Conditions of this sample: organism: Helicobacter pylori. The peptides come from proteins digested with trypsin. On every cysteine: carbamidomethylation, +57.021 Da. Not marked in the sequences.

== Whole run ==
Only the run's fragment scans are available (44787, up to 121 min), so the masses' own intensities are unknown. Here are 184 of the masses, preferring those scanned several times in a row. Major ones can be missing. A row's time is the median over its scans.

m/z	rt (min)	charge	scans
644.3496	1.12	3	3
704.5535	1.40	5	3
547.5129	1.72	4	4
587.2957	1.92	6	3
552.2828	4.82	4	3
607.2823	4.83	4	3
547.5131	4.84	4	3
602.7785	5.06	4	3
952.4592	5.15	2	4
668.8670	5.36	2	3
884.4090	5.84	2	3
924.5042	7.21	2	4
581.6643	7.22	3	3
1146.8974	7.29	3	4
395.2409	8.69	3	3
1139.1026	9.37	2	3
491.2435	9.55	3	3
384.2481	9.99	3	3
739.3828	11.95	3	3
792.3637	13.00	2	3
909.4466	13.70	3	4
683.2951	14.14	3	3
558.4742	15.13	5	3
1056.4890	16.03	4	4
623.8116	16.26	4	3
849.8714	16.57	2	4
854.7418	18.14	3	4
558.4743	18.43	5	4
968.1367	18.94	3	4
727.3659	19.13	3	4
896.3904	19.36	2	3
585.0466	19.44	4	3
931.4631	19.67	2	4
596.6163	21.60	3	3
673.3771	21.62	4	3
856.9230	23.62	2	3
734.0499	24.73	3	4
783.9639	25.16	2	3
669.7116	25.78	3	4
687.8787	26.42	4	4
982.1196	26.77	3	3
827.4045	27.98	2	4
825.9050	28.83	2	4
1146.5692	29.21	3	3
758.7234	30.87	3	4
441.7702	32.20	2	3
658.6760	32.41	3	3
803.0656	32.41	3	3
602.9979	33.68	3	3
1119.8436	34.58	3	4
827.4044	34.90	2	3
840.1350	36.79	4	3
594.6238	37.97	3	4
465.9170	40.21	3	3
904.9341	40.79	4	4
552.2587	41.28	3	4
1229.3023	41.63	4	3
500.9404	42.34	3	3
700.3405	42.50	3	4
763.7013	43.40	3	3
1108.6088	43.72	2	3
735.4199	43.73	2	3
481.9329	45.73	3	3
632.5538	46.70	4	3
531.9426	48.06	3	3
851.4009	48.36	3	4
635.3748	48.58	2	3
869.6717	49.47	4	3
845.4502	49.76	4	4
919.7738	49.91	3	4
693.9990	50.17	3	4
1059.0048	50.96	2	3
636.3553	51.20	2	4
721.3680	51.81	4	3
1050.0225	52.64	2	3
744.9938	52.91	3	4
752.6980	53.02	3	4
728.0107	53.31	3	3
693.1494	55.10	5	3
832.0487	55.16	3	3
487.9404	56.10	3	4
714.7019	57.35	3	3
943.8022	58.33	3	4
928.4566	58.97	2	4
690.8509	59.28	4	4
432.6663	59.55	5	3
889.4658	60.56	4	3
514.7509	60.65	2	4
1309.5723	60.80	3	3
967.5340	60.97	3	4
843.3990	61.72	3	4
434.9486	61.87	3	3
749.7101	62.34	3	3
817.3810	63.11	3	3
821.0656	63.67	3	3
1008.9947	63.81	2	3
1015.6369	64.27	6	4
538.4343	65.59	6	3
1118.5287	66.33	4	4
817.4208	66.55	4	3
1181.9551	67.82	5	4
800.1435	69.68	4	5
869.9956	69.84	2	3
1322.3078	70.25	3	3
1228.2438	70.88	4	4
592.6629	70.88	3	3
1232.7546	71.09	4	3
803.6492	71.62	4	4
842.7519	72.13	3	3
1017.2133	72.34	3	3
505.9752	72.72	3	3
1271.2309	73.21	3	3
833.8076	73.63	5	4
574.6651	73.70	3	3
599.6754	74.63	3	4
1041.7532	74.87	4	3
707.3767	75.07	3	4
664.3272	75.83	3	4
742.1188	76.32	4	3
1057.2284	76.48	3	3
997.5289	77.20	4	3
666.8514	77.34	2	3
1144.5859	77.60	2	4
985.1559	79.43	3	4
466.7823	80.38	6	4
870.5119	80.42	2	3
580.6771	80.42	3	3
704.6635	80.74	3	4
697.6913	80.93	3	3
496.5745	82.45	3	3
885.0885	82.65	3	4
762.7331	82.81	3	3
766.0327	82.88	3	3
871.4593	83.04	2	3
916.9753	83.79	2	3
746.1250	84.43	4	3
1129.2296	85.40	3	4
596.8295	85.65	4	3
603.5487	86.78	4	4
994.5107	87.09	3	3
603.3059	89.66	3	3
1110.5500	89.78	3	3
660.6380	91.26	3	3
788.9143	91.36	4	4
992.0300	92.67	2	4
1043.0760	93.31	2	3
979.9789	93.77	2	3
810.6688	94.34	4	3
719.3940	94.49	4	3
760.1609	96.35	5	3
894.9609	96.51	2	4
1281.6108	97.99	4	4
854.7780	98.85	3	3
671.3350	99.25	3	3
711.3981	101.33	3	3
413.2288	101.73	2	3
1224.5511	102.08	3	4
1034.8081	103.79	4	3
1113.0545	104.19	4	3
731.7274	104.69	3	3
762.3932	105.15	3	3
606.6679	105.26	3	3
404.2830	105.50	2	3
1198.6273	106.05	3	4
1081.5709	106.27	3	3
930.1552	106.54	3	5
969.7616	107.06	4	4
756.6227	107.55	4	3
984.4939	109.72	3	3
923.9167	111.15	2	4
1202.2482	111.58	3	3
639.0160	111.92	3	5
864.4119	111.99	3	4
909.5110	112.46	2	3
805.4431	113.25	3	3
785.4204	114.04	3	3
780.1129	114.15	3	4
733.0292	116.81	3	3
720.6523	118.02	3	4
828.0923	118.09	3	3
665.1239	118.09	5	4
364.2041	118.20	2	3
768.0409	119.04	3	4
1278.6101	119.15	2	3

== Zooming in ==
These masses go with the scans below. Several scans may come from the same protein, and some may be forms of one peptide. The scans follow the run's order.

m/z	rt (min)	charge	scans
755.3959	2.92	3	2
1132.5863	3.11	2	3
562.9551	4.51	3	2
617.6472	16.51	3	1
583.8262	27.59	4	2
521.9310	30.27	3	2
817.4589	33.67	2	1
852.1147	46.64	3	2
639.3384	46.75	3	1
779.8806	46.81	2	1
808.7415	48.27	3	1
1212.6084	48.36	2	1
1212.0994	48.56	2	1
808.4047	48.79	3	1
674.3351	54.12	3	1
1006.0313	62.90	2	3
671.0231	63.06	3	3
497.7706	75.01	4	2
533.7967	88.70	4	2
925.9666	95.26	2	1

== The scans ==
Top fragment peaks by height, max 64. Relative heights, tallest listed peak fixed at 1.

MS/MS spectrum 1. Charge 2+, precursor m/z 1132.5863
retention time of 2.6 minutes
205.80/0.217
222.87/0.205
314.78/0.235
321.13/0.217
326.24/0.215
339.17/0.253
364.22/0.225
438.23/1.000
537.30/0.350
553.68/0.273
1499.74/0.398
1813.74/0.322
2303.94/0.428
Interpretation: [Gln->pyro-Glu]-QGGIVVIDPNLVTPTKEDEEK (uncertain, 60%)
Source protein: 2-oxoacid:acceptor oxidoreductase family protein (oorC, A0A0J8K0E3), if the peptide is right
Labelled peaks: 1499.74 = y13; 339.17 = b4; 438.23 = b5; 537.30 = b6

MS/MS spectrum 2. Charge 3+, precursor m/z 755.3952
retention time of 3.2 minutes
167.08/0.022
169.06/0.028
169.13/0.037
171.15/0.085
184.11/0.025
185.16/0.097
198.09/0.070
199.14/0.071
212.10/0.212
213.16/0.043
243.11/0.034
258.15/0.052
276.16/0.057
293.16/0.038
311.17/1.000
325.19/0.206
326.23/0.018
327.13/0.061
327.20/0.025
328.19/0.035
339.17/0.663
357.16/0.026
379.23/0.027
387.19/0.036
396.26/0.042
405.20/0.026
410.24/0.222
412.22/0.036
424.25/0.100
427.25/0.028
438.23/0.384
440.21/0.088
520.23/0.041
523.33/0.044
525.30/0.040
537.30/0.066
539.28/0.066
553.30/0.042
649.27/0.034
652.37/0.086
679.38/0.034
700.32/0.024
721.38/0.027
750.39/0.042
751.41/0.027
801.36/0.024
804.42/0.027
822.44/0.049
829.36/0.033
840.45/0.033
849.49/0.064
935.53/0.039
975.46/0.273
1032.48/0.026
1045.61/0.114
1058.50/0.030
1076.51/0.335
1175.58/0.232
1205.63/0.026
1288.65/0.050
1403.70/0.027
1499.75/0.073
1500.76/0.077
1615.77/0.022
Interpretation: [Gln->pyro-Glu]-QGGIVVIDPNLVTPTKEDEEK (secure, 99%)
Source protein: 2-oxoacid:acceptor oxidoreductase family protein (oorC, A0A0J8K0E3)
Labelled peaks: 276.16 = y2; 405.20 = y3; 520.23 = y4; 649.27 = y5; 975.46 = y8; 1076.51 = y9; 1175.58 = y10; 1288.65 = y11; 1499.75 = y13; 750.39 = y13^2+; 169.06 = b2; 339.17 = b4; 438.23 = b5; 537.30 = b6; 258.15 = y2-18; 387.19 = y3-18; 1058.50 = y9-18; 198.09 = a3; 311.17 = a4; 410.24 = a5; 171.15 = internal VV-28; 184.11 = internal PN-28; 185.16 = internal IV-28; 199.14 = internal VV; 212.10 = internal PN; 213.16 = internal IV; 325.19 = internal PNL; 327.13 = internal DPN; 327.20 = internal NLV; 328.19 = internal VID; 424.25 = internal PNLV; 427.25 = internal VVID; 440.21 = internal IDPN; 525.30 = internal PNLVT; 1500.76 = y13 iso1

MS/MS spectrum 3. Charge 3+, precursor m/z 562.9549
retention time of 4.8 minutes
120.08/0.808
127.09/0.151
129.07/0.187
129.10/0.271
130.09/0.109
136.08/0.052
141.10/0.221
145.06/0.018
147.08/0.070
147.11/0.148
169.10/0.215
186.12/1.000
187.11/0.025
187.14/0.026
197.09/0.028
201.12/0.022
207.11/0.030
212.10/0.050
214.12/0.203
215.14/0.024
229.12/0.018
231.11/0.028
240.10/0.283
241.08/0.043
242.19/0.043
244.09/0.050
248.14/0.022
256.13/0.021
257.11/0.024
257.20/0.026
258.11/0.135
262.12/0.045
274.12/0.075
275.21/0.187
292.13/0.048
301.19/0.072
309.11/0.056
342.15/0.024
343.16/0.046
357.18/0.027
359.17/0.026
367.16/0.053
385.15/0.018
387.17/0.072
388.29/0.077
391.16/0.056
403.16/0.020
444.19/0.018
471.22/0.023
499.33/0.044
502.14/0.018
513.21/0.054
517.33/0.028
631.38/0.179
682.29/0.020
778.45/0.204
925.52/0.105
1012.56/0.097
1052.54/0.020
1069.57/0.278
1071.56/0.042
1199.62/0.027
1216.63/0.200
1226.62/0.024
Interpretation: NVEQFGSFFNEIKK (secure, 99%)
Source protein: Sodium:calcium antiporter (BB406_05410, A0AAE5NZ27)
Labelled peaks: 147.11 = y1; 275.21 = y2; 388.29 = y3; 517.33 = y4; 631.38 = y5; 778.45 = y6; 925.52 = y7; 1069.57 = y9; 1216.63 = y10; 214.12 = b2; 343.16 = b3; 471.22 = b4; 129.10 = y1-18; 130.09 = y1-17; 257.20 = y2-18; 499.33 = y4-18; 1052.54 = y9-17; 1199.62 = y10-17; 197.09 = b2-17; 186.12 = a2; 145.06 = internal GS; 201.12 = internal VE-28; 229.12 = internal VE; 240.10 = internal EQ-18; 242.19 = internal IK; 244.09 = internal NE; 258.11 = internal EQ; 262.12 = internal FN; 274.12 = internal FGS-18; 292.13 = internal FGS; 357.18 = internal VEQ; 391.16 = internal FNE; 120.08 = F immonium

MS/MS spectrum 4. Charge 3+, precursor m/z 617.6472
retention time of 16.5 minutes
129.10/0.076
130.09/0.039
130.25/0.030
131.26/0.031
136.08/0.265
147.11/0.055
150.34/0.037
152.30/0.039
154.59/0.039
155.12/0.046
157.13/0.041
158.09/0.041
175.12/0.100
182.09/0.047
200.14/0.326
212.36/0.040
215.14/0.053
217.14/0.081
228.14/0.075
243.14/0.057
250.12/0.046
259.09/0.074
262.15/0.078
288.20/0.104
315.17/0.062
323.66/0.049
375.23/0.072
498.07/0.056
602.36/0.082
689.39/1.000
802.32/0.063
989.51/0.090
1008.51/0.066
Interpretation: QAIEEYSNNISNLLSR (probable, 90%)
Source protein: Sodium:calcium antiporter (BB406_05410, A0AAE5NZ27)
Labelled peaks: 175.12 = y1; 262.15 = y2; 375.23 = y3; 602.36 = y5; 689.39 = y6; 158.09 = y1-17; 182.09 = b2-18; 200.14 = internal NI-28; 215.14 = internal IE-28; 228.14 = internal NI; 243.14 = internal IE; 259.09 = internal EE; 315.17 = internal NIS; 136.08 = Y immonium

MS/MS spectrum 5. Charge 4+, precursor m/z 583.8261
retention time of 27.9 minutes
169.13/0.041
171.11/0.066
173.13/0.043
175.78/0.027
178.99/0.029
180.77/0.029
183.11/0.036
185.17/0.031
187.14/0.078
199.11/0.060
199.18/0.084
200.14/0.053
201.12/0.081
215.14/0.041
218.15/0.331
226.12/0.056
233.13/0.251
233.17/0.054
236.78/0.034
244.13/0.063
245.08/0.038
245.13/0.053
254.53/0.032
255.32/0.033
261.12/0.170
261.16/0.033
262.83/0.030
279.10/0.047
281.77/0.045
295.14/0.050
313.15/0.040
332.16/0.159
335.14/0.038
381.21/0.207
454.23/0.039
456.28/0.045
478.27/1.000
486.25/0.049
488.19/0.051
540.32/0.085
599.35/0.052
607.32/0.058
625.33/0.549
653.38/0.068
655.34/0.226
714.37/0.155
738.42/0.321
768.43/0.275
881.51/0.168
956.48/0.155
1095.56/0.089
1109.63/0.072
Interpretation: GGPTKVDILLDKDEIIFPYAK (secure, 99%)
Source protein: 2-oxoacid:acceptor oxidoreductase family protein (oorC, A0A0J8K0E3)
Labelled peaks: 218.15 = y2; 381.21 = y3; 478.27 = y4; 625.33 = y5; 738.42 = y6; 1095.56 = y9; 313.15 = b4; 540.32 = b6; 655.34 = b7; 768.43 = b8; 881.51 = b9; 1109.63 = b11; 200.14 = y2-18; 201.12 = y2-17; 295.14 = b4-18; 171.11 = internal PT-28; 199.11 = internal PT; 233.13 = internal PY-28; 233.17 = internal IF-28; 244.13 = internal DK; 245.08 = internal DE; 245.13 = internal FP; 261.12 = internal PY; 261.16 = internal IF; 332.16 = internal PYA; 456.28 = internal KVDI

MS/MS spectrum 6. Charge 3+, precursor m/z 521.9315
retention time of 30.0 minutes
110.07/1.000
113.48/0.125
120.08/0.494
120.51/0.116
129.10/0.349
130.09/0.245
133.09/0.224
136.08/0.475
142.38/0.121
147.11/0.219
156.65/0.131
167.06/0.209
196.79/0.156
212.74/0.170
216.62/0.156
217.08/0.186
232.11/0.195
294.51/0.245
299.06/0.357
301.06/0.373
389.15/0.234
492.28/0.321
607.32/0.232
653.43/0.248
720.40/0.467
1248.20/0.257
Interpretation: CVEENIVLDTMLK (probable, 90%)
Source protein: 2-oxoacid:acceptor oxidoreductase family protein (oorC, A0A0J8K0E3)
Labelled peaks: 147.11 = y1; 492.28 = y4; 607.32 = y5; 720.40 = y6; 389.15 = b3; 129.10 = y1-18; 130.09 = y1-17; 232.11 = a2

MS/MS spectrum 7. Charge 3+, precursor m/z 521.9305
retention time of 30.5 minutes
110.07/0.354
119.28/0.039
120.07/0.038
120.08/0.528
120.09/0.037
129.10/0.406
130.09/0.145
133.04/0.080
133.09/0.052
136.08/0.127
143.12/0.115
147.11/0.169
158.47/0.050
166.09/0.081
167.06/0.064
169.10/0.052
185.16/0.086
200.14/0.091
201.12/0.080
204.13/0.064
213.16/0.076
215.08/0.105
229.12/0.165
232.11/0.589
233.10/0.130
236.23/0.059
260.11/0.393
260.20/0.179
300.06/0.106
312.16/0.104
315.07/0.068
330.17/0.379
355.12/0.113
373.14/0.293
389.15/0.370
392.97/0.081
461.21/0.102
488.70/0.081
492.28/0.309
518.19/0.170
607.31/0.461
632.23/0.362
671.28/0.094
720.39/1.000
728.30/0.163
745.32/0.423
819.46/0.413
Same precursor as scan 6. Shared peaks include scan 6's b3, y1, y4, y5 and y6.
Interpretation: CVEENIVLDTMLK (secure, 99%)
Source protein: 2-oxoacid:acceptor oxidoreductase family protein (oorC, A0A0J8K0E3)
Labelled peaks: 147.11 = y1; 260.20 = y2; 492.28 = y4; 607.31 = y5; 720.39 = y6; 819.46 = y7; 260.11 = b2; 389.15 = b3; 518.19 = b4; 632.23 = b5; 745.32 = b6; 129.10 = y1-18; 130.09 = y1-17; 728.30 = b6-17; 133.04 = a1; 232.11 = a2; 185.16 = internal IV-28; 201.12 = internal VE-28; 213.16 = internal IV; 215.08 = internal TM-18; 229.12 = internal VE; 233.10 = internal TM; 312.16 = internal LDT-18; 330.17 = internal LDT; 355.12 = internal EEN-18; 373.14 = internal EEN; 461.21 = internal LDTM

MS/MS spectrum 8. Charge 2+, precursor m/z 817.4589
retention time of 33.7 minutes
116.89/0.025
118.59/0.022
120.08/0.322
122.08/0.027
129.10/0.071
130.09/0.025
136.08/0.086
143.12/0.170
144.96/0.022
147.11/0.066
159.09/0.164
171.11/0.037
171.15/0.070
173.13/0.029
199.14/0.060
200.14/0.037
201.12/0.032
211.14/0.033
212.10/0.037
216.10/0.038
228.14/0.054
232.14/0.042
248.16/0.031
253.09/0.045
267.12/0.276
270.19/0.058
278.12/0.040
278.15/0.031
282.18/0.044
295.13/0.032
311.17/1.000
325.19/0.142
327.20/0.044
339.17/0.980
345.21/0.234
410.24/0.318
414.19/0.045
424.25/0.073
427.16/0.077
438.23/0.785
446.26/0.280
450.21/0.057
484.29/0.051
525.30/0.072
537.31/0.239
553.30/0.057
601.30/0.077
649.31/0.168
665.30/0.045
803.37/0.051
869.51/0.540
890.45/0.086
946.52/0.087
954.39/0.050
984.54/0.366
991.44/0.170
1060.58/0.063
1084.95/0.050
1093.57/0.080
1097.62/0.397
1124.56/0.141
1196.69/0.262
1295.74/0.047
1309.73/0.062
Compared with scan 2, the neutral mass is about 630.26 Da lighter. Recurring here: that scan's b4, b5 and b6. Moved by the same mass: scan 2's y9 to 446.26 (y4 here), y13 to 869.51 (y8 here).
Interpretation: [Gln->pyro-Glu]-QGGIVVIDPNLVTPTK (secure, 99%)
Source protein: 2-oxoacid:acceptor oxidoreductase family protein (oorC, A0A0J8K0E3)
Labelled peaks: 147.11 = y1; 248.16 = y2; 345.21 = y3; 446.26 = y4; 869.51 = y8; 984.54 = y9; 1097.62 = y10; 1196.69 = y11; 1295.74 = y12; 339.17 = b4; 438.23 = b5; 537.31 = b6; 129.10 = y1-18; 130.09 = y1-17; 327.20 = y3-18; 311.17 = a4; 410.24 = a5; 143.12 = internal GI-28; 171.11 = internal GI; 171.15 = internal VV-28; 173.13 = internal VT-28; 199.14 = internal VV; 200.14 = internal NL-28; 201.12 = internal VT; 212.10 = internal PN; 228.14 = internal NL; 325.19 = internal PNL; 424.25 = internal PNLV; 525.30 = internal PNLVT

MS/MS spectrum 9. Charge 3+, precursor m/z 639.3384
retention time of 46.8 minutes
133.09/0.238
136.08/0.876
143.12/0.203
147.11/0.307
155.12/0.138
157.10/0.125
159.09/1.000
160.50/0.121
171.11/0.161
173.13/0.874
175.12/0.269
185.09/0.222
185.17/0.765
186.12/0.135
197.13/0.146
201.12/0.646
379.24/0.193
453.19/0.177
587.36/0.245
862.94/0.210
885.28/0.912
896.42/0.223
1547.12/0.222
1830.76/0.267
Interpretation: none found

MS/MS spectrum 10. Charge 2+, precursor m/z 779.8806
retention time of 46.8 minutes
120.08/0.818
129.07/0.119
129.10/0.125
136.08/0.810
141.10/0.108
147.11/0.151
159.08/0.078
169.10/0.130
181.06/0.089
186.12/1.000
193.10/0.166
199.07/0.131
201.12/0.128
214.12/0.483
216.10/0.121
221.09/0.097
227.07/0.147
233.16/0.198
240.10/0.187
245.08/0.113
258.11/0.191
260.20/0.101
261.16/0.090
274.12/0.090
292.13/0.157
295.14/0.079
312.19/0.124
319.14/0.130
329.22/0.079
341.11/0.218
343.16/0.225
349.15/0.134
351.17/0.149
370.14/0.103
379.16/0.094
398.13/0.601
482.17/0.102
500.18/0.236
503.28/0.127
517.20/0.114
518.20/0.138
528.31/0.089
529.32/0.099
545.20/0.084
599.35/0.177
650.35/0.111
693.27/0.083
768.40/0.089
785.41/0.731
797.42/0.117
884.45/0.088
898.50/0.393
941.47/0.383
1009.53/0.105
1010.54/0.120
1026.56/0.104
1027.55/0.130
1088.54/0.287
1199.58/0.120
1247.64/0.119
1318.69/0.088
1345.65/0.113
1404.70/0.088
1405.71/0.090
Relative to scan 3, this peptide measures about 128.10 Da lighter. The peaks in common include scan 3's b2, b3 and y1. Shifted by that mass: that scan's y3 to 260.20 (y2 here), y5 to 503.28 (y4 here), y6 to 650.35 (y5 here), y7 to 797.42 (y6 here), y9 to 941.47 (y8 here).
Interpretation: NVEQFGSFFNEIK (secure, 99%)
Source protein: Sodium:calcium antiporter (BB406_05410, A0AAE5NZ27)
Labelled peaks: 147.11 = y1; 260.20 = y2; 503.28 = y4; 650.35 = y5; 797.42 = y6; 884.45 = y7; 941.47 = y8; 1088.54 = y9; 1345.65 = y11; 214.12 = b2; 343.16 = b3; 129.10 = y1-18; 1199.58 = y10-17; 186.12 = a2; 274.12 = internal FGS-18; 292.13 = internal FGS; 120.08 = F immonium

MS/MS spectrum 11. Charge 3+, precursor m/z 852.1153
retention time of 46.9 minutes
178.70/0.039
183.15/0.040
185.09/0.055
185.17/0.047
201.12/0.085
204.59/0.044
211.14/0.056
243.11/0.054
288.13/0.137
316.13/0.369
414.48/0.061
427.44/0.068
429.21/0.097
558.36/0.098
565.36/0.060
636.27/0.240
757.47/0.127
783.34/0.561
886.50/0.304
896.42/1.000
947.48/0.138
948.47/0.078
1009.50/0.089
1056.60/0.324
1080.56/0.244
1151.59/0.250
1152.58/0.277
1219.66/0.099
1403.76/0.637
Interpretation: HSEPNAFLIAAPSYGIEAQNALLK (probable, 90%)
Source protein: DNA polymerase III subunit delta (HG562_06030, A0AAE7P5U6)
Labelled peaks: 558.36 = y5; 757.47 = y7; 886.50 = y8; 1056.60 = y10; 1219.66 = y11; 1403.76 = y13; 636.27 = b6; 783.34 = b7; 896.42 = b8; 1009.50 = b9; 1080.56 = b10; 1151.59 = b11; 185.09 = internal PS; 243.11 = internal QN

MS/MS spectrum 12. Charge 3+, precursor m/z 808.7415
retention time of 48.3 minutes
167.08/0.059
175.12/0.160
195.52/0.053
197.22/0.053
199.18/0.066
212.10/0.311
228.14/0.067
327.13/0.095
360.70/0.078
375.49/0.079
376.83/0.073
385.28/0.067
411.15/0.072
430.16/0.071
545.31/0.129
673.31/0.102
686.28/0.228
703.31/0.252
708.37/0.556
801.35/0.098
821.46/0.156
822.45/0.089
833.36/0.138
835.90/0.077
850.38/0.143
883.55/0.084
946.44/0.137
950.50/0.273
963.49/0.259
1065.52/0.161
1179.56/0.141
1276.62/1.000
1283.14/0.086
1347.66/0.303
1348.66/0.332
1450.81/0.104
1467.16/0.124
Interpretation: QFNNQAFLIAPNDELYEQIR picked at isotope +1 (uncertain, 50%); or QFNNQAFLIAPNDEIYEQIR picked at isotope +1 (uncertain, 50%)
Mass alone cannot separate the I and L versions.
Source protein: Plasminogen-binding protein PgbA (pgbA, O25249)
Labelled peaks for the first candidate: 175.12 = y1; 545.31 = y4; 708.37 = y5; 821.46 = y6; 950.50 = y7; 1065.52 = y8; 1179.56 = y9; 1276.62 = y10; 1347.66 = y11; 703.31 = b6; 850.38 = b7; 963.49 = b8; 686.28 = b6-17; 833.36 = b7-17; 946.44 = b8-17; 212.10 = internal PN; 327.13 = internal PND; 1348.66 = y11 iso1

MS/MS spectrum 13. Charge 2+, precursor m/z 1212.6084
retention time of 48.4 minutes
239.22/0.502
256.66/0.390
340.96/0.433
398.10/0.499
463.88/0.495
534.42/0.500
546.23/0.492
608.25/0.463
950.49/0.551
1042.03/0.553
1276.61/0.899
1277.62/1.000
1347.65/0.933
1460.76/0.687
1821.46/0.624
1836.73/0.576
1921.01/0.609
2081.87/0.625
Interpretation: QFNNQAFLIAPNDELYEQIR picked at isotope +1 (outside chance, 30%); or QFNNQAFLIAPNDEIYEQIR picked at isotope +1 (outside chance, 30%)
Mass alone cannot separate the I and L versions.
Source protein: Plasminogen-binding protein PgbA (pgbA, O25249), if the peptide is right
Labelled peaks for the first candidate: 950.49 = y7; 1276.61 = y10; 1347.65 = y11; 1460.76 = y12; 1277.62 = y10 iso1

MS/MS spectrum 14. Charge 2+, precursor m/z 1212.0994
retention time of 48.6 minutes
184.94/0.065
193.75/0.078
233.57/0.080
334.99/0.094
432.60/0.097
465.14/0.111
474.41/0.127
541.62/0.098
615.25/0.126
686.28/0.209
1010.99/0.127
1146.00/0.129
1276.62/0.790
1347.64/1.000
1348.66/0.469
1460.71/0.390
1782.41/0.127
Interpretation: QFNNQAFLIAPNDELYEQIR (outside chance, 35%); or QFNNQAFLIAPNDEIYEQIR (outside chance, 25%)
Mass alone cannot separate the I and L versions.
Source protein: Plasminogen-binding protein PgbA (pgbA, O25249), if the peptide is right
Labelled peaks for the first candidate: 1276.62 = y10; 1347.64 = y11; 1460.71 = y12; 615.25 = b5-17; 686.28 = b6-17

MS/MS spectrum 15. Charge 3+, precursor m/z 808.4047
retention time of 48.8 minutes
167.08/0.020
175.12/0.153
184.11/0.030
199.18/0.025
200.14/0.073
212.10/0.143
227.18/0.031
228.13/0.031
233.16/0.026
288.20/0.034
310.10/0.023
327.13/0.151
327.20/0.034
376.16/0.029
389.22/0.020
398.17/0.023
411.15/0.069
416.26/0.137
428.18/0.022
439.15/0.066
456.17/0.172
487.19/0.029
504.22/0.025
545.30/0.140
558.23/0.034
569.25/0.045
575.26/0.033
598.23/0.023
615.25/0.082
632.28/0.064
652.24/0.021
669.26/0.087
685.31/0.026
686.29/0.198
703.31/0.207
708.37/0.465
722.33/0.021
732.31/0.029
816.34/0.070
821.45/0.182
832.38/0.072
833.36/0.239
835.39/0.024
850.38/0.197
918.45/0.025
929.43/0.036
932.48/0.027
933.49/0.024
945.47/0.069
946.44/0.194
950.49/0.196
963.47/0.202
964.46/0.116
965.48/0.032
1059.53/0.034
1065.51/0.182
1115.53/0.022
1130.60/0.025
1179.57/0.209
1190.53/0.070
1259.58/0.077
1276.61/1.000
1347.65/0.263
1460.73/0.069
Interpretation: QFNNQAFLIAPNDELYEQIR (uncertain, 60%); or QFNNQAFLIAPNDEIYEQIR (uncertain, 40%)
Mass alone cannot separate the I and L versions.
Source protein: Plasminogen-binding protein PgbA (pgbA, O25249)
Labelled peaks for the first candidate: 175.12 = y1; 288.20 = y2; 416.26 = y3; 545.30 = y4; 708.37 = y5; 821.45 = y6; 950.49 = y7; 1065.51 = y8; 1179.57 = y9; 1276.61 = y10; 1347.65 = y11; 1460.73 = y12; 504.22 = b4; 632.28 = b5; 703.31 = b6; 850.38 = b7; 963.47 = b8; 932.48 = y7-18; 1259.58 = y10-17; 487.19 = b4-17; 615.25 = b5-17; 685.31 = b6-18; 686.29 = b6-17; 832.38 = b7-18; 833.36 = b7-17; 945.47 = b8-18; 946.44 = b8-17; 1059.53 = b9-17; 184.11 = internal PN-28; 199.18 = internal LI-28; 212.10 = internal PN; 227.18 = internal LI; 327.13 = internal PND; 376.16 = internal FNN; 398.17 = internal APND; 456.17 = internal PNDE

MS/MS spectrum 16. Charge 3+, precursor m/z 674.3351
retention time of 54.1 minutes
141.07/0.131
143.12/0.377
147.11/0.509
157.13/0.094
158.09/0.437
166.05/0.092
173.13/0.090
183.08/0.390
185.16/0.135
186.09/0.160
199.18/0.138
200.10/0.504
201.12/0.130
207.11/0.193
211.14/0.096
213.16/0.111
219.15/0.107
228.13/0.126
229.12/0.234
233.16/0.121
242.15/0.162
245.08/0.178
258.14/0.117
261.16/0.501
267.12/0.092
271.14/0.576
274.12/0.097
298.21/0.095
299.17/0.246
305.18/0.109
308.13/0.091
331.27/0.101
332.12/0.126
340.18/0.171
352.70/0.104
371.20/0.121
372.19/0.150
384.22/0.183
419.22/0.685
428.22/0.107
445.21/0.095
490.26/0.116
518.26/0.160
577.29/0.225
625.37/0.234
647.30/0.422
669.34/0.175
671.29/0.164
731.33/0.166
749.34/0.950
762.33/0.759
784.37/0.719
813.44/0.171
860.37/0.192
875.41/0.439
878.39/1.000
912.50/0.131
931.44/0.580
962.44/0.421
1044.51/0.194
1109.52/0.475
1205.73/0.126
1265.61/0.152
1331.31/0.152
Interpretation: AQALLQMGVFSLDEEQNK (probable, 90%)
Source protein: Sodium:calcium antiporter (BB406_05410, A0AAE5NZ27)
Labelled peaks: 147.11 = y1; 261.16 = y2; 518.26 = y4; 647.30 = y5; 762.33 = y6; 875.41 = y7; 962.44 = y8; 1109.52 = y9; 1265.61 = y11; 200.10 = b2; 271.14 = b3; 384.22 = b4; 625.37 = b6; 813.44 = b8; 912.50 = b9; 371.20 = y3-18; 372.19 = y3-17; 183.08 = b2-17; 298.21 = internal ALL
Probably co-isolated: DPLESEIFLVEGDSAGGSAK (3+, m/z 674.33): 305.18 = y3; 419.22 = y5; 490.26 = y6; 671.29 = b6; 749.34 = y9; 878.39 = y10; 931.44 = b8

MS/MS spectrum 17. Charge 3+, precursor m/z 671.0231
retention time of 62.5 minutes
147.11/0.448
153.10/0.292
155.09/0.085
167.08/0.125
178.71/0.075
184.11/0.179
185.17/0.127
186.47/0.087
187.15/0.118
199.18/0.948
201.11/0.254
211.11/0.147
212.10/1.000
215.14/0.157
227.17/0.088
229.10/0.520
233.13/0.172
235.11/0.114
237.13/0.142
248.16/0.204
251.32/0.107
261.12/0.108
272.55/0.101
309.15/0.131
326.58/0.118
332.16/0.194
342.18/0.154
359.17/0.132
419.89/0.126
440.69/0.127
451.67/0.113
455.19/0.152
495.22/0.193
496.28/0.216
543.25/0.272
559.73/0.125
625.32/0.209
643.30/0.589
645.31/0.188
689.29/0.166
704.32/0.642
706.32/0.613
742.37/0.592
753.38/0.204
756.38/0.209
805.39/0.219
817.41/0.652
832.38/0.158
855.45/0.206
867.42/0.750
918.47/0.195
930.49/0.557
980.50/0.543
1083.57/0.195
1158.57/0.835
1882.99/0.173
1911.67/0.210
Interpretation: LLPNPYAYVLNQETFTK (secure, 99%)
Source protein: Sodium:calcium antiporter (BB406_05410, A0AAE5NZ27)
Labelled peaks: 147.11 = y1; 248.16 = y2; 496.28 = y4; 625.32 = y5; 753.38 = y6; 867.42 = y7; 980.50 = y8; 227.17 = b2; 199.18 = a2; 309.15 = internal PNP; 332.16 = internal PYA; 495.22 = internal PYAY; 543.25 = internal PNPYA; 706.32 = internal PNPYAY

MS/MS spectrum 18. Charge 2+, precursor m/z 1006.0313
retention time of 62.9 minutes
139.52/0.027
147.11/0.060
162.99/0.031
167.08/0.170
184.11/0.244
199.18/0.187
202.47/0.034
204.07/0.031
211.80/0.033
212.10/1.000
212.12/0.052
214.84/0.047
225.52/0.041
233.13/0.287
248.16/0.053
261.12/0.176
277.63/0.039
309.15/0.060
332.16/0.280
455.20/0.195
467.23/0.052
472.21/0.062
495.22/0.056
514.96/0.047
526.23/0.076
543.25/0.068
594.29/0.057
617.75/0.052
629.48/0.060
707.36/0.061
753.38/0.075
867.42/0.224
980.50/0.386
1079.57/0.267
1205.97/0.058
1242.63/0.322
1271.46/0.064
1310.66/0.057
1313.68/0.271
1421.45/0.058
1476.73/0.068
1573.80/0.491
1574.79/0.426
Same neutral mass as scan 17, in a different charge state and at about the same time. The peaks in common include that scan's y1, y2, y6, y7 and y8.
Interpretation: LLPNPYAYVLNQETFTK (secure, 99%)
Source protein: Sodium:calcium antiporter (BB406_05410, A0AAE5NZ27)
Labelled peaks: 147.11 = y1; 248.16 = y2; 753.38 = y6; 867.42 = y7; 980.50 = y8; 1079.57 = y9; 1242.63 = y10; 1313.68 = y11; 1476.73 = y12; 1573.80 = y13; 199.18 = a2; 309.15 = internal PNP; 332.16 = internal PYA; 495.22 = internal PYAY; 543.25 = internal PNPYA; 594.29 = internal PYAYV

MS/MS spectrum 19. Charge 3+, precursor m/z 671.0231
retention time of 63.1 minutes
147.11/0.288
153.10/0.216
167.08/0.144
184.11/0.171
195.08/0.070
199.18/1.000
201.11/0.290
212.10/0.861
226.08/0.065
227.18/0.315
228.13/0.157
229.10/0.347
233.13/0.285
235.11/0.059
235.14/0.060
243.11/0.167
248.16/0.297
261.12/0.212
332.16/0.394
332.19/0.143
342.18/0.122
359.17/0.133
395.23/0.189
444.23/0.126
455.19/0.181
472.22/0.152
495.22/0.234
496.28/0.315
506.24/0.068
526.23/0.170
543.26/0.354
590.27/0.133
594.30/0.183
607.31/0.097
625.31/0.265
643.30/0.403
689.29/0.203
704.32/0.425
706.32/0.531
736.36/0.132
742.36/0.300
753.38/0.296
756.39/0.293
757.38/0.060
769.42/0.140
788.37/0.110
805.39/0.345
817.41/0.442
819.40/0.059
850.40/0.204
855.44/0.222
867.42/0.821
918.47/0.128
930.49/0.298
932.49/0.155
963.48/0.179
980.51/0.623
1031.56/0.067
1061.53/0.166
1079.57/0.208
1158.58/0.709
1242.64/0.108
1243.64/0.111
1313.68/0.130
Same precursor as scan 17. The peaks in common include scan 17's b2, y1, y2, y4, y5, y6, y7 and y8.
Interpretation: LLPNPYAYVLNQETFTK (secure, 99%)
Source protein: Sodium:calcium antiporter (BB406_05410, A0AAE5NZ27)
Labelled peaks: 147.11 = y1; 248.16 = y2; 395.23 = y3; 496.28 = y4; 625.31 = y5; 753.38 = y6; 867.42 = y7; 980.51 = y8; 1079.57 = y9; 1242.64 = y10; 1313.68 = y11; 227.18 = b2; 769.42 = b7; 932.49 = b8; 1031.56 = b9; 607.31 = y5-18; 736.36 = y6-17; 850.40 = y7-17; 963.48 = y8-17; 199.18 = a2; 332.16 = internal PYA; 472.22 = internal PNPY; 495.22 = internal PYAY; 543.26 = internal PNPYA; 594.30 = internal PYAYV; 706.32 = internal PNPYAY; 1243.64 = y10 iso1
Probably co-isolated: IPNFFHVPMILNEEGQK (3+, m/z 671.68): 332.19 = y3; 704.32 = y6; 756.39 = b6; 817.41 = y7; 930.49 = y8; 1061.53 = y9; 1158.58 = y10

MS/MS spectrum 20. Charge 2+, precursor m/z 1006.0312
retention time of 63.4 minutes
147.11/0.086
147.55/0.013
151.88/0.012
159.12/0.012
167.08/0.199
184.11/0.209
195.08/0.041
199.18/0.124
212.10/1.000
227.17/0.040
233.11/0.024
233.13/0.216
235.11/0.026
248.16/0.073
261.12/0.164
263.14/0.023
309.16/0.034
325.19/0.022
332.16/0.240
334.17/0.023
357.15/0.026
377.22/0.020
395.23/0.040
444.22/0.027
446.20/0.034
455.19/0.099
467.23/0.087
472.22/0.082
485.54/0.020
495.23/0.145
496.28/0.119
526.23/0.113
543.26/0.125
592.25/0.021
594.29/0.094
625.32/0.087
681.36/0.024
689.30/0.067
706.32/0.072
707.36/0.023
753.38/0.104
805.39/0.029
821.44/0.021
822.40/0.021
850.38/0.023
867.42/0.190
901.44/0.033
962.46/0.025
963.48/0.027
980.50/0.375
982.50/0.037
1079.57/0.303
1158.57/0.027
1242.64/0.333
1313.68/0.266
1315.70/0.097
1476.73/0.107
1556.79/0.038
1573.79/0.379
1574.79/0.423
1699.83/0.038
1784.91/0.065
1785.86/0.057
The same precursor as scan 18. Recurring here: that scan's y6, y7, y8, y9, y10, y11, y12 and y13.
Interpretation: LLPNPYAYVLNQETFTK (secure, 99%)
Source protein: Sodium:calcium antiporter (BB406_05410, A0AAE5NZ27)
Labelled peaks: 147.11 = y1; 248.16 = y2; 395.23 = y3; 496.28 = y4; 625.32 = y5; 753.38 = y6; 867.42 = y7; 980.50 = y8; 1079.57 = y9; 1242.64 = y10; 1313.68 = y11; 1476.73 = y12; 1573.79 = y13; 227.17 = b2; 377.22 = y3-18; 963.48 = y8-17; 681.36 = b6-17; 199.18 = a2; 184.11 = internal PN-28; 212.10 = internal PN; 233.13 = internal PY-28; 235.11 = internal YA; 261.12 = internal PY; 263.14 = internal YV; 309.16 = internal PNP; 325.19 = internal LPN; 332.16 = internal PYA; 334.17 = internal AYV; 446.20 = internal NPYA; 472.22 = internal PNPY; 495.23 = internal PYAY; 543.26 = internal PNPYA; 594.29 = internal PYAYV; 706.32 = internal PNPYAY; 1574.79 = y13 iso1

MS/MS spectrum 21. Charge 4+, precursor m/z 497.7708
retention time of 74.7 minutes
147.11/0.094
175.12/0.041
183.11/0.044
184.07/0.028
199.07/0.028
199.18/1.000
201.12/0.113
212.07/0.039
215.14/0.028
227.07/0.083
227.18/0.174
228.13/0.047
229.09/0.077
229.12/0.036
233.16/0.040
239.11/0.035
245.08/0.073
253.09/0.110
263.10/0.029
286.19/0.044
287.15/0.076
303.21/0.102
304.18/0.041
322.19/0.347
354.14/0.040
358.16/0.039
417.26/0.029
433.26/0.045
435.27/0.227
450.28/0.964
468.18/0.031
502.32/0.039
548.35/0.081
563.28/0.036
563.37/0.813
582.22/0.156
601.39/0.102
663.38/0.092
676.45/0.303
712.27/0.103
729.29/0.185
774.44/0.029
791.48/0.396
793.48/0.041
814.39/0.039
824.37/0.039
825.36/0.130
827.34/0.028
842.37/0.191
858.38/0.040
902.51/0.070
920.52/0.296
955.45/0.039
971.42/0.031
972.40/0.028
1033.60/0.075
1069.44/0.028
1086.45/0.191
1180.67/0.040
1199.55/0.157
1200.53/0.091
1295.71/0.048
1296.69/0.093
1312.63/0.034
Interpretation: LLNNTHDFLEDLIFRK (secure, 99%)
Source protein: Sodium:calcium antiporter (BB406_05410, A0AAE5NZ27)
Labelled peaks: 147.11 = y1; 303.21 = y2; 450.28 = y3; 563.37 = y4; 676.45 = y5; 791.48 = y6; 920.52 = y7; 1033.60 = y8; 1180.67 = y9; 1295.71 = y10; 227.18 = b2; 955.45 = b8; 1312.63 = b11; 286.19 = y2-17; 433.26 = y3-17; 774.44 = y6-17; 902.51 = y7-18; 199.18 = a2; 201.12 = internal DL-28; 227.07 = internal ED-18; 228.13 = internal LN; 229.09 = internal NN; 229.12 = internal DL; 239.11 = internal TH; 245.08 = internal ED; 253.09 = internal HD; 263.10 = internal DF; 304.18 = internal FR; 354.14 = internal THD; 358.16 = internal LED; 417.26 = internal IFR; 468.18 = internal NTHD

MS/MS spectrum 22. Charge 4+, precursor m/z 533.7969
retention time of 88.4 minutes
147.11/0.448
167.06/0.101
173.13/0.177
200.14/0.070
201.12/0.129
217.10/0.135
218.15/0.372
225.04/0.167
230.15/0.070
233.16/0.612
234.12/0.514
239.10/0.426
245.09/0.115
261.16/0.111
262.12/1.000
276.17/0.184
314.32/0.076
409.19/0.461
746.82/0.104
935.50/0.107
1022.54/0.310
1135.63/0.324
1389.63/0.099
Interpretation: IFNFFKTVLSAYRNNVAK (probable, 90%)
Source protein: a variant or close relative of Sodium:calcium antiporter (BB406_05410, A0AAE5NZ27)
Labelled peaks: 147.11 = y1; 218.15 = y2; 935.50 = y8; 1022.54 = y9; 1135.63 = y10; 261.16 = b2; 200.14 = y2-18; 201.12 = y2-17; 233.16 = a2; 409.19 = internal FNF

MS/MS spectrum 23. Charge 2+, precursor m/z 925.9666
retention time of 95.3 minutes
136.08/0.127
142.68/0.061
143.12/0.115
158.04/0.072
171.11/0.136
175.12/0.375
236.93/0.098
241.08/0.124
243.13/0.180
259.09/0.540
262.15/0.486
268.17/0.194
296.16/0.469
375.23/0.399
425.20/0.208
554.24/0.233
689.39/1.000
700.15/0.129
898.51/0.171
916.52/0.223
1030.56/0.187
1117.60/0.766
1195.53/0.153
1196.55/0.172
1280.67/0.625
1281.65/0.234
Same neutral mass as scan 4, at another charge, but 79 min later. The peaks in common include that scan's y1, y2, y3 and y6.
Interpretation: QAIEEYSNNISNLLSR (secure, 99%)
Source protein: Sodium:calcium antiporter (BB406_05410, A0AAE5NZ27)
Labelled peaks: 175.12 = y1; 262.15 = y2; 375.23 = y3; 689.39 = y6; 916.52 = y8; 1030.56 = y9; 1117.60 = y10; 1280.67 = y11; 898.51 = y8-18; 296.16 = b3-17; 425.20 = b4-17; 554.24 = b5-17; 241.08 = internal EE-18; 243.13 = internal IE; 259.09 = internal EE; 136.08 = Y immonium

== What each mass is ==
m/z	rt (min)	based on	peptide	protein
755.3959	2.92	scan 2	[Gln->pyro-Glu]-QGGIVVIDPNLVTPTKEDEEK	oorC
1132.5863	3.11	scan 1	[Gln->pyro-Glu]-QGGIVVIDPNLVTPTKEDEEK (uncertain)	oorC, if the peptide is right
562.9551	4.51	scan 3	NVEQFGSFFNEIKK	Sodium:calcium antiporter (A0AAE5NZ27)
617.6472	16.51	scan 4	QAIEEYSNNISNLLSR	Sodium:calcium antiporter (A0AAE5NZ27)
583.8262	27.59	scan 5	GGPTKVDILLDKDEIIFPYAK	oorC
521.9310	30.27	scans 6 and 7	CVEENIVLDTMLK	oorC
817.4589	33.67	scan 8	[Gln->pyro-Glu]-QGGIVVIDPNLVTPTK	oorC
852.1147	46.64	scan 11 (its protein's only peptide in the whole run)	HSEPNAFLIAAPSYGIEAQNALLK	DNA polymerase III subunit delta (A0AAE7P5U6) (rests on one peptide)
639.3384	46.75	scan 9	unlabelled	-
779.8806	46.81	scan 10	NVEQFGSFFNEIK	Sodium:calcium antiporter (A0AAE5NZ27)
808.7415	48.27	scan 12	QFNNQAFLIAPNDELYEQIR picked at isotope +1 (I or L uncertain)	pgbA
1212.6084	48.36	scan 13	QFNNQAFLIAPNDELYEQIR picked at isotope +1 (only a guess)	pgbA, if the peptide is right
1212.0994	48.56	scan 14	QFNNQAFLIAPNDELYEQIR (only a guess)	pgbA, if the peptide is right
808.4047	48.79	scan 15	QFNNQAFLIAPNDELYEQIR (I or L uncertain)	pgbA
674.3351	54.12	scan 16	AQALLQMGVFSLDEEQNK	Sodium:calcium antiporter (A0AAE5NZ27)
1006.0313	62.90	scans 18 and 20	LLPNPYAYVLNQETFTK	Sodium:calcium antiporter (A0AAE5NZ27)
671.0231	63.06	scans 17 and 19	LLPNPYAYVLNQETFTK	Sodium:calcium antiporter (A0AAE5NZ27)
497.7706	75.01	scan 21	LLNNTHDFLEDLIFRK	Sodium:calcium antiporter (A0AAE5NZ27)
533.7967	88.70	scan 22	IFNFFKTVLSAYRNNVAK	a variant or close relative of Sodium:calcium antiporter (A0AAE5NZ27)
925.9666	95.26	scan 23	QAIEEYSNNISNLLSR	Sodium:calcium antiporter (A0AAE5NZ27)

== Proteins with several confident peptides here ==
- Scans 2, 5, 6, 7 and 8: 4 peptides of 2-oxoacid:acceptor oxidoreductase family protein (oorC, A0A0J8K0E3). These scans cover residues 45-65, 89-109 and 145-157 of its 184 residues. Scan 1 may belong here too.
- Scans 3, 4, 10, 16, 17, 18, 19, 20, 21, 22 and 23: 7 peptides of Sodium:calcium antiporter (BB406_05410, A0AAE5NZ27) or of its close relatives.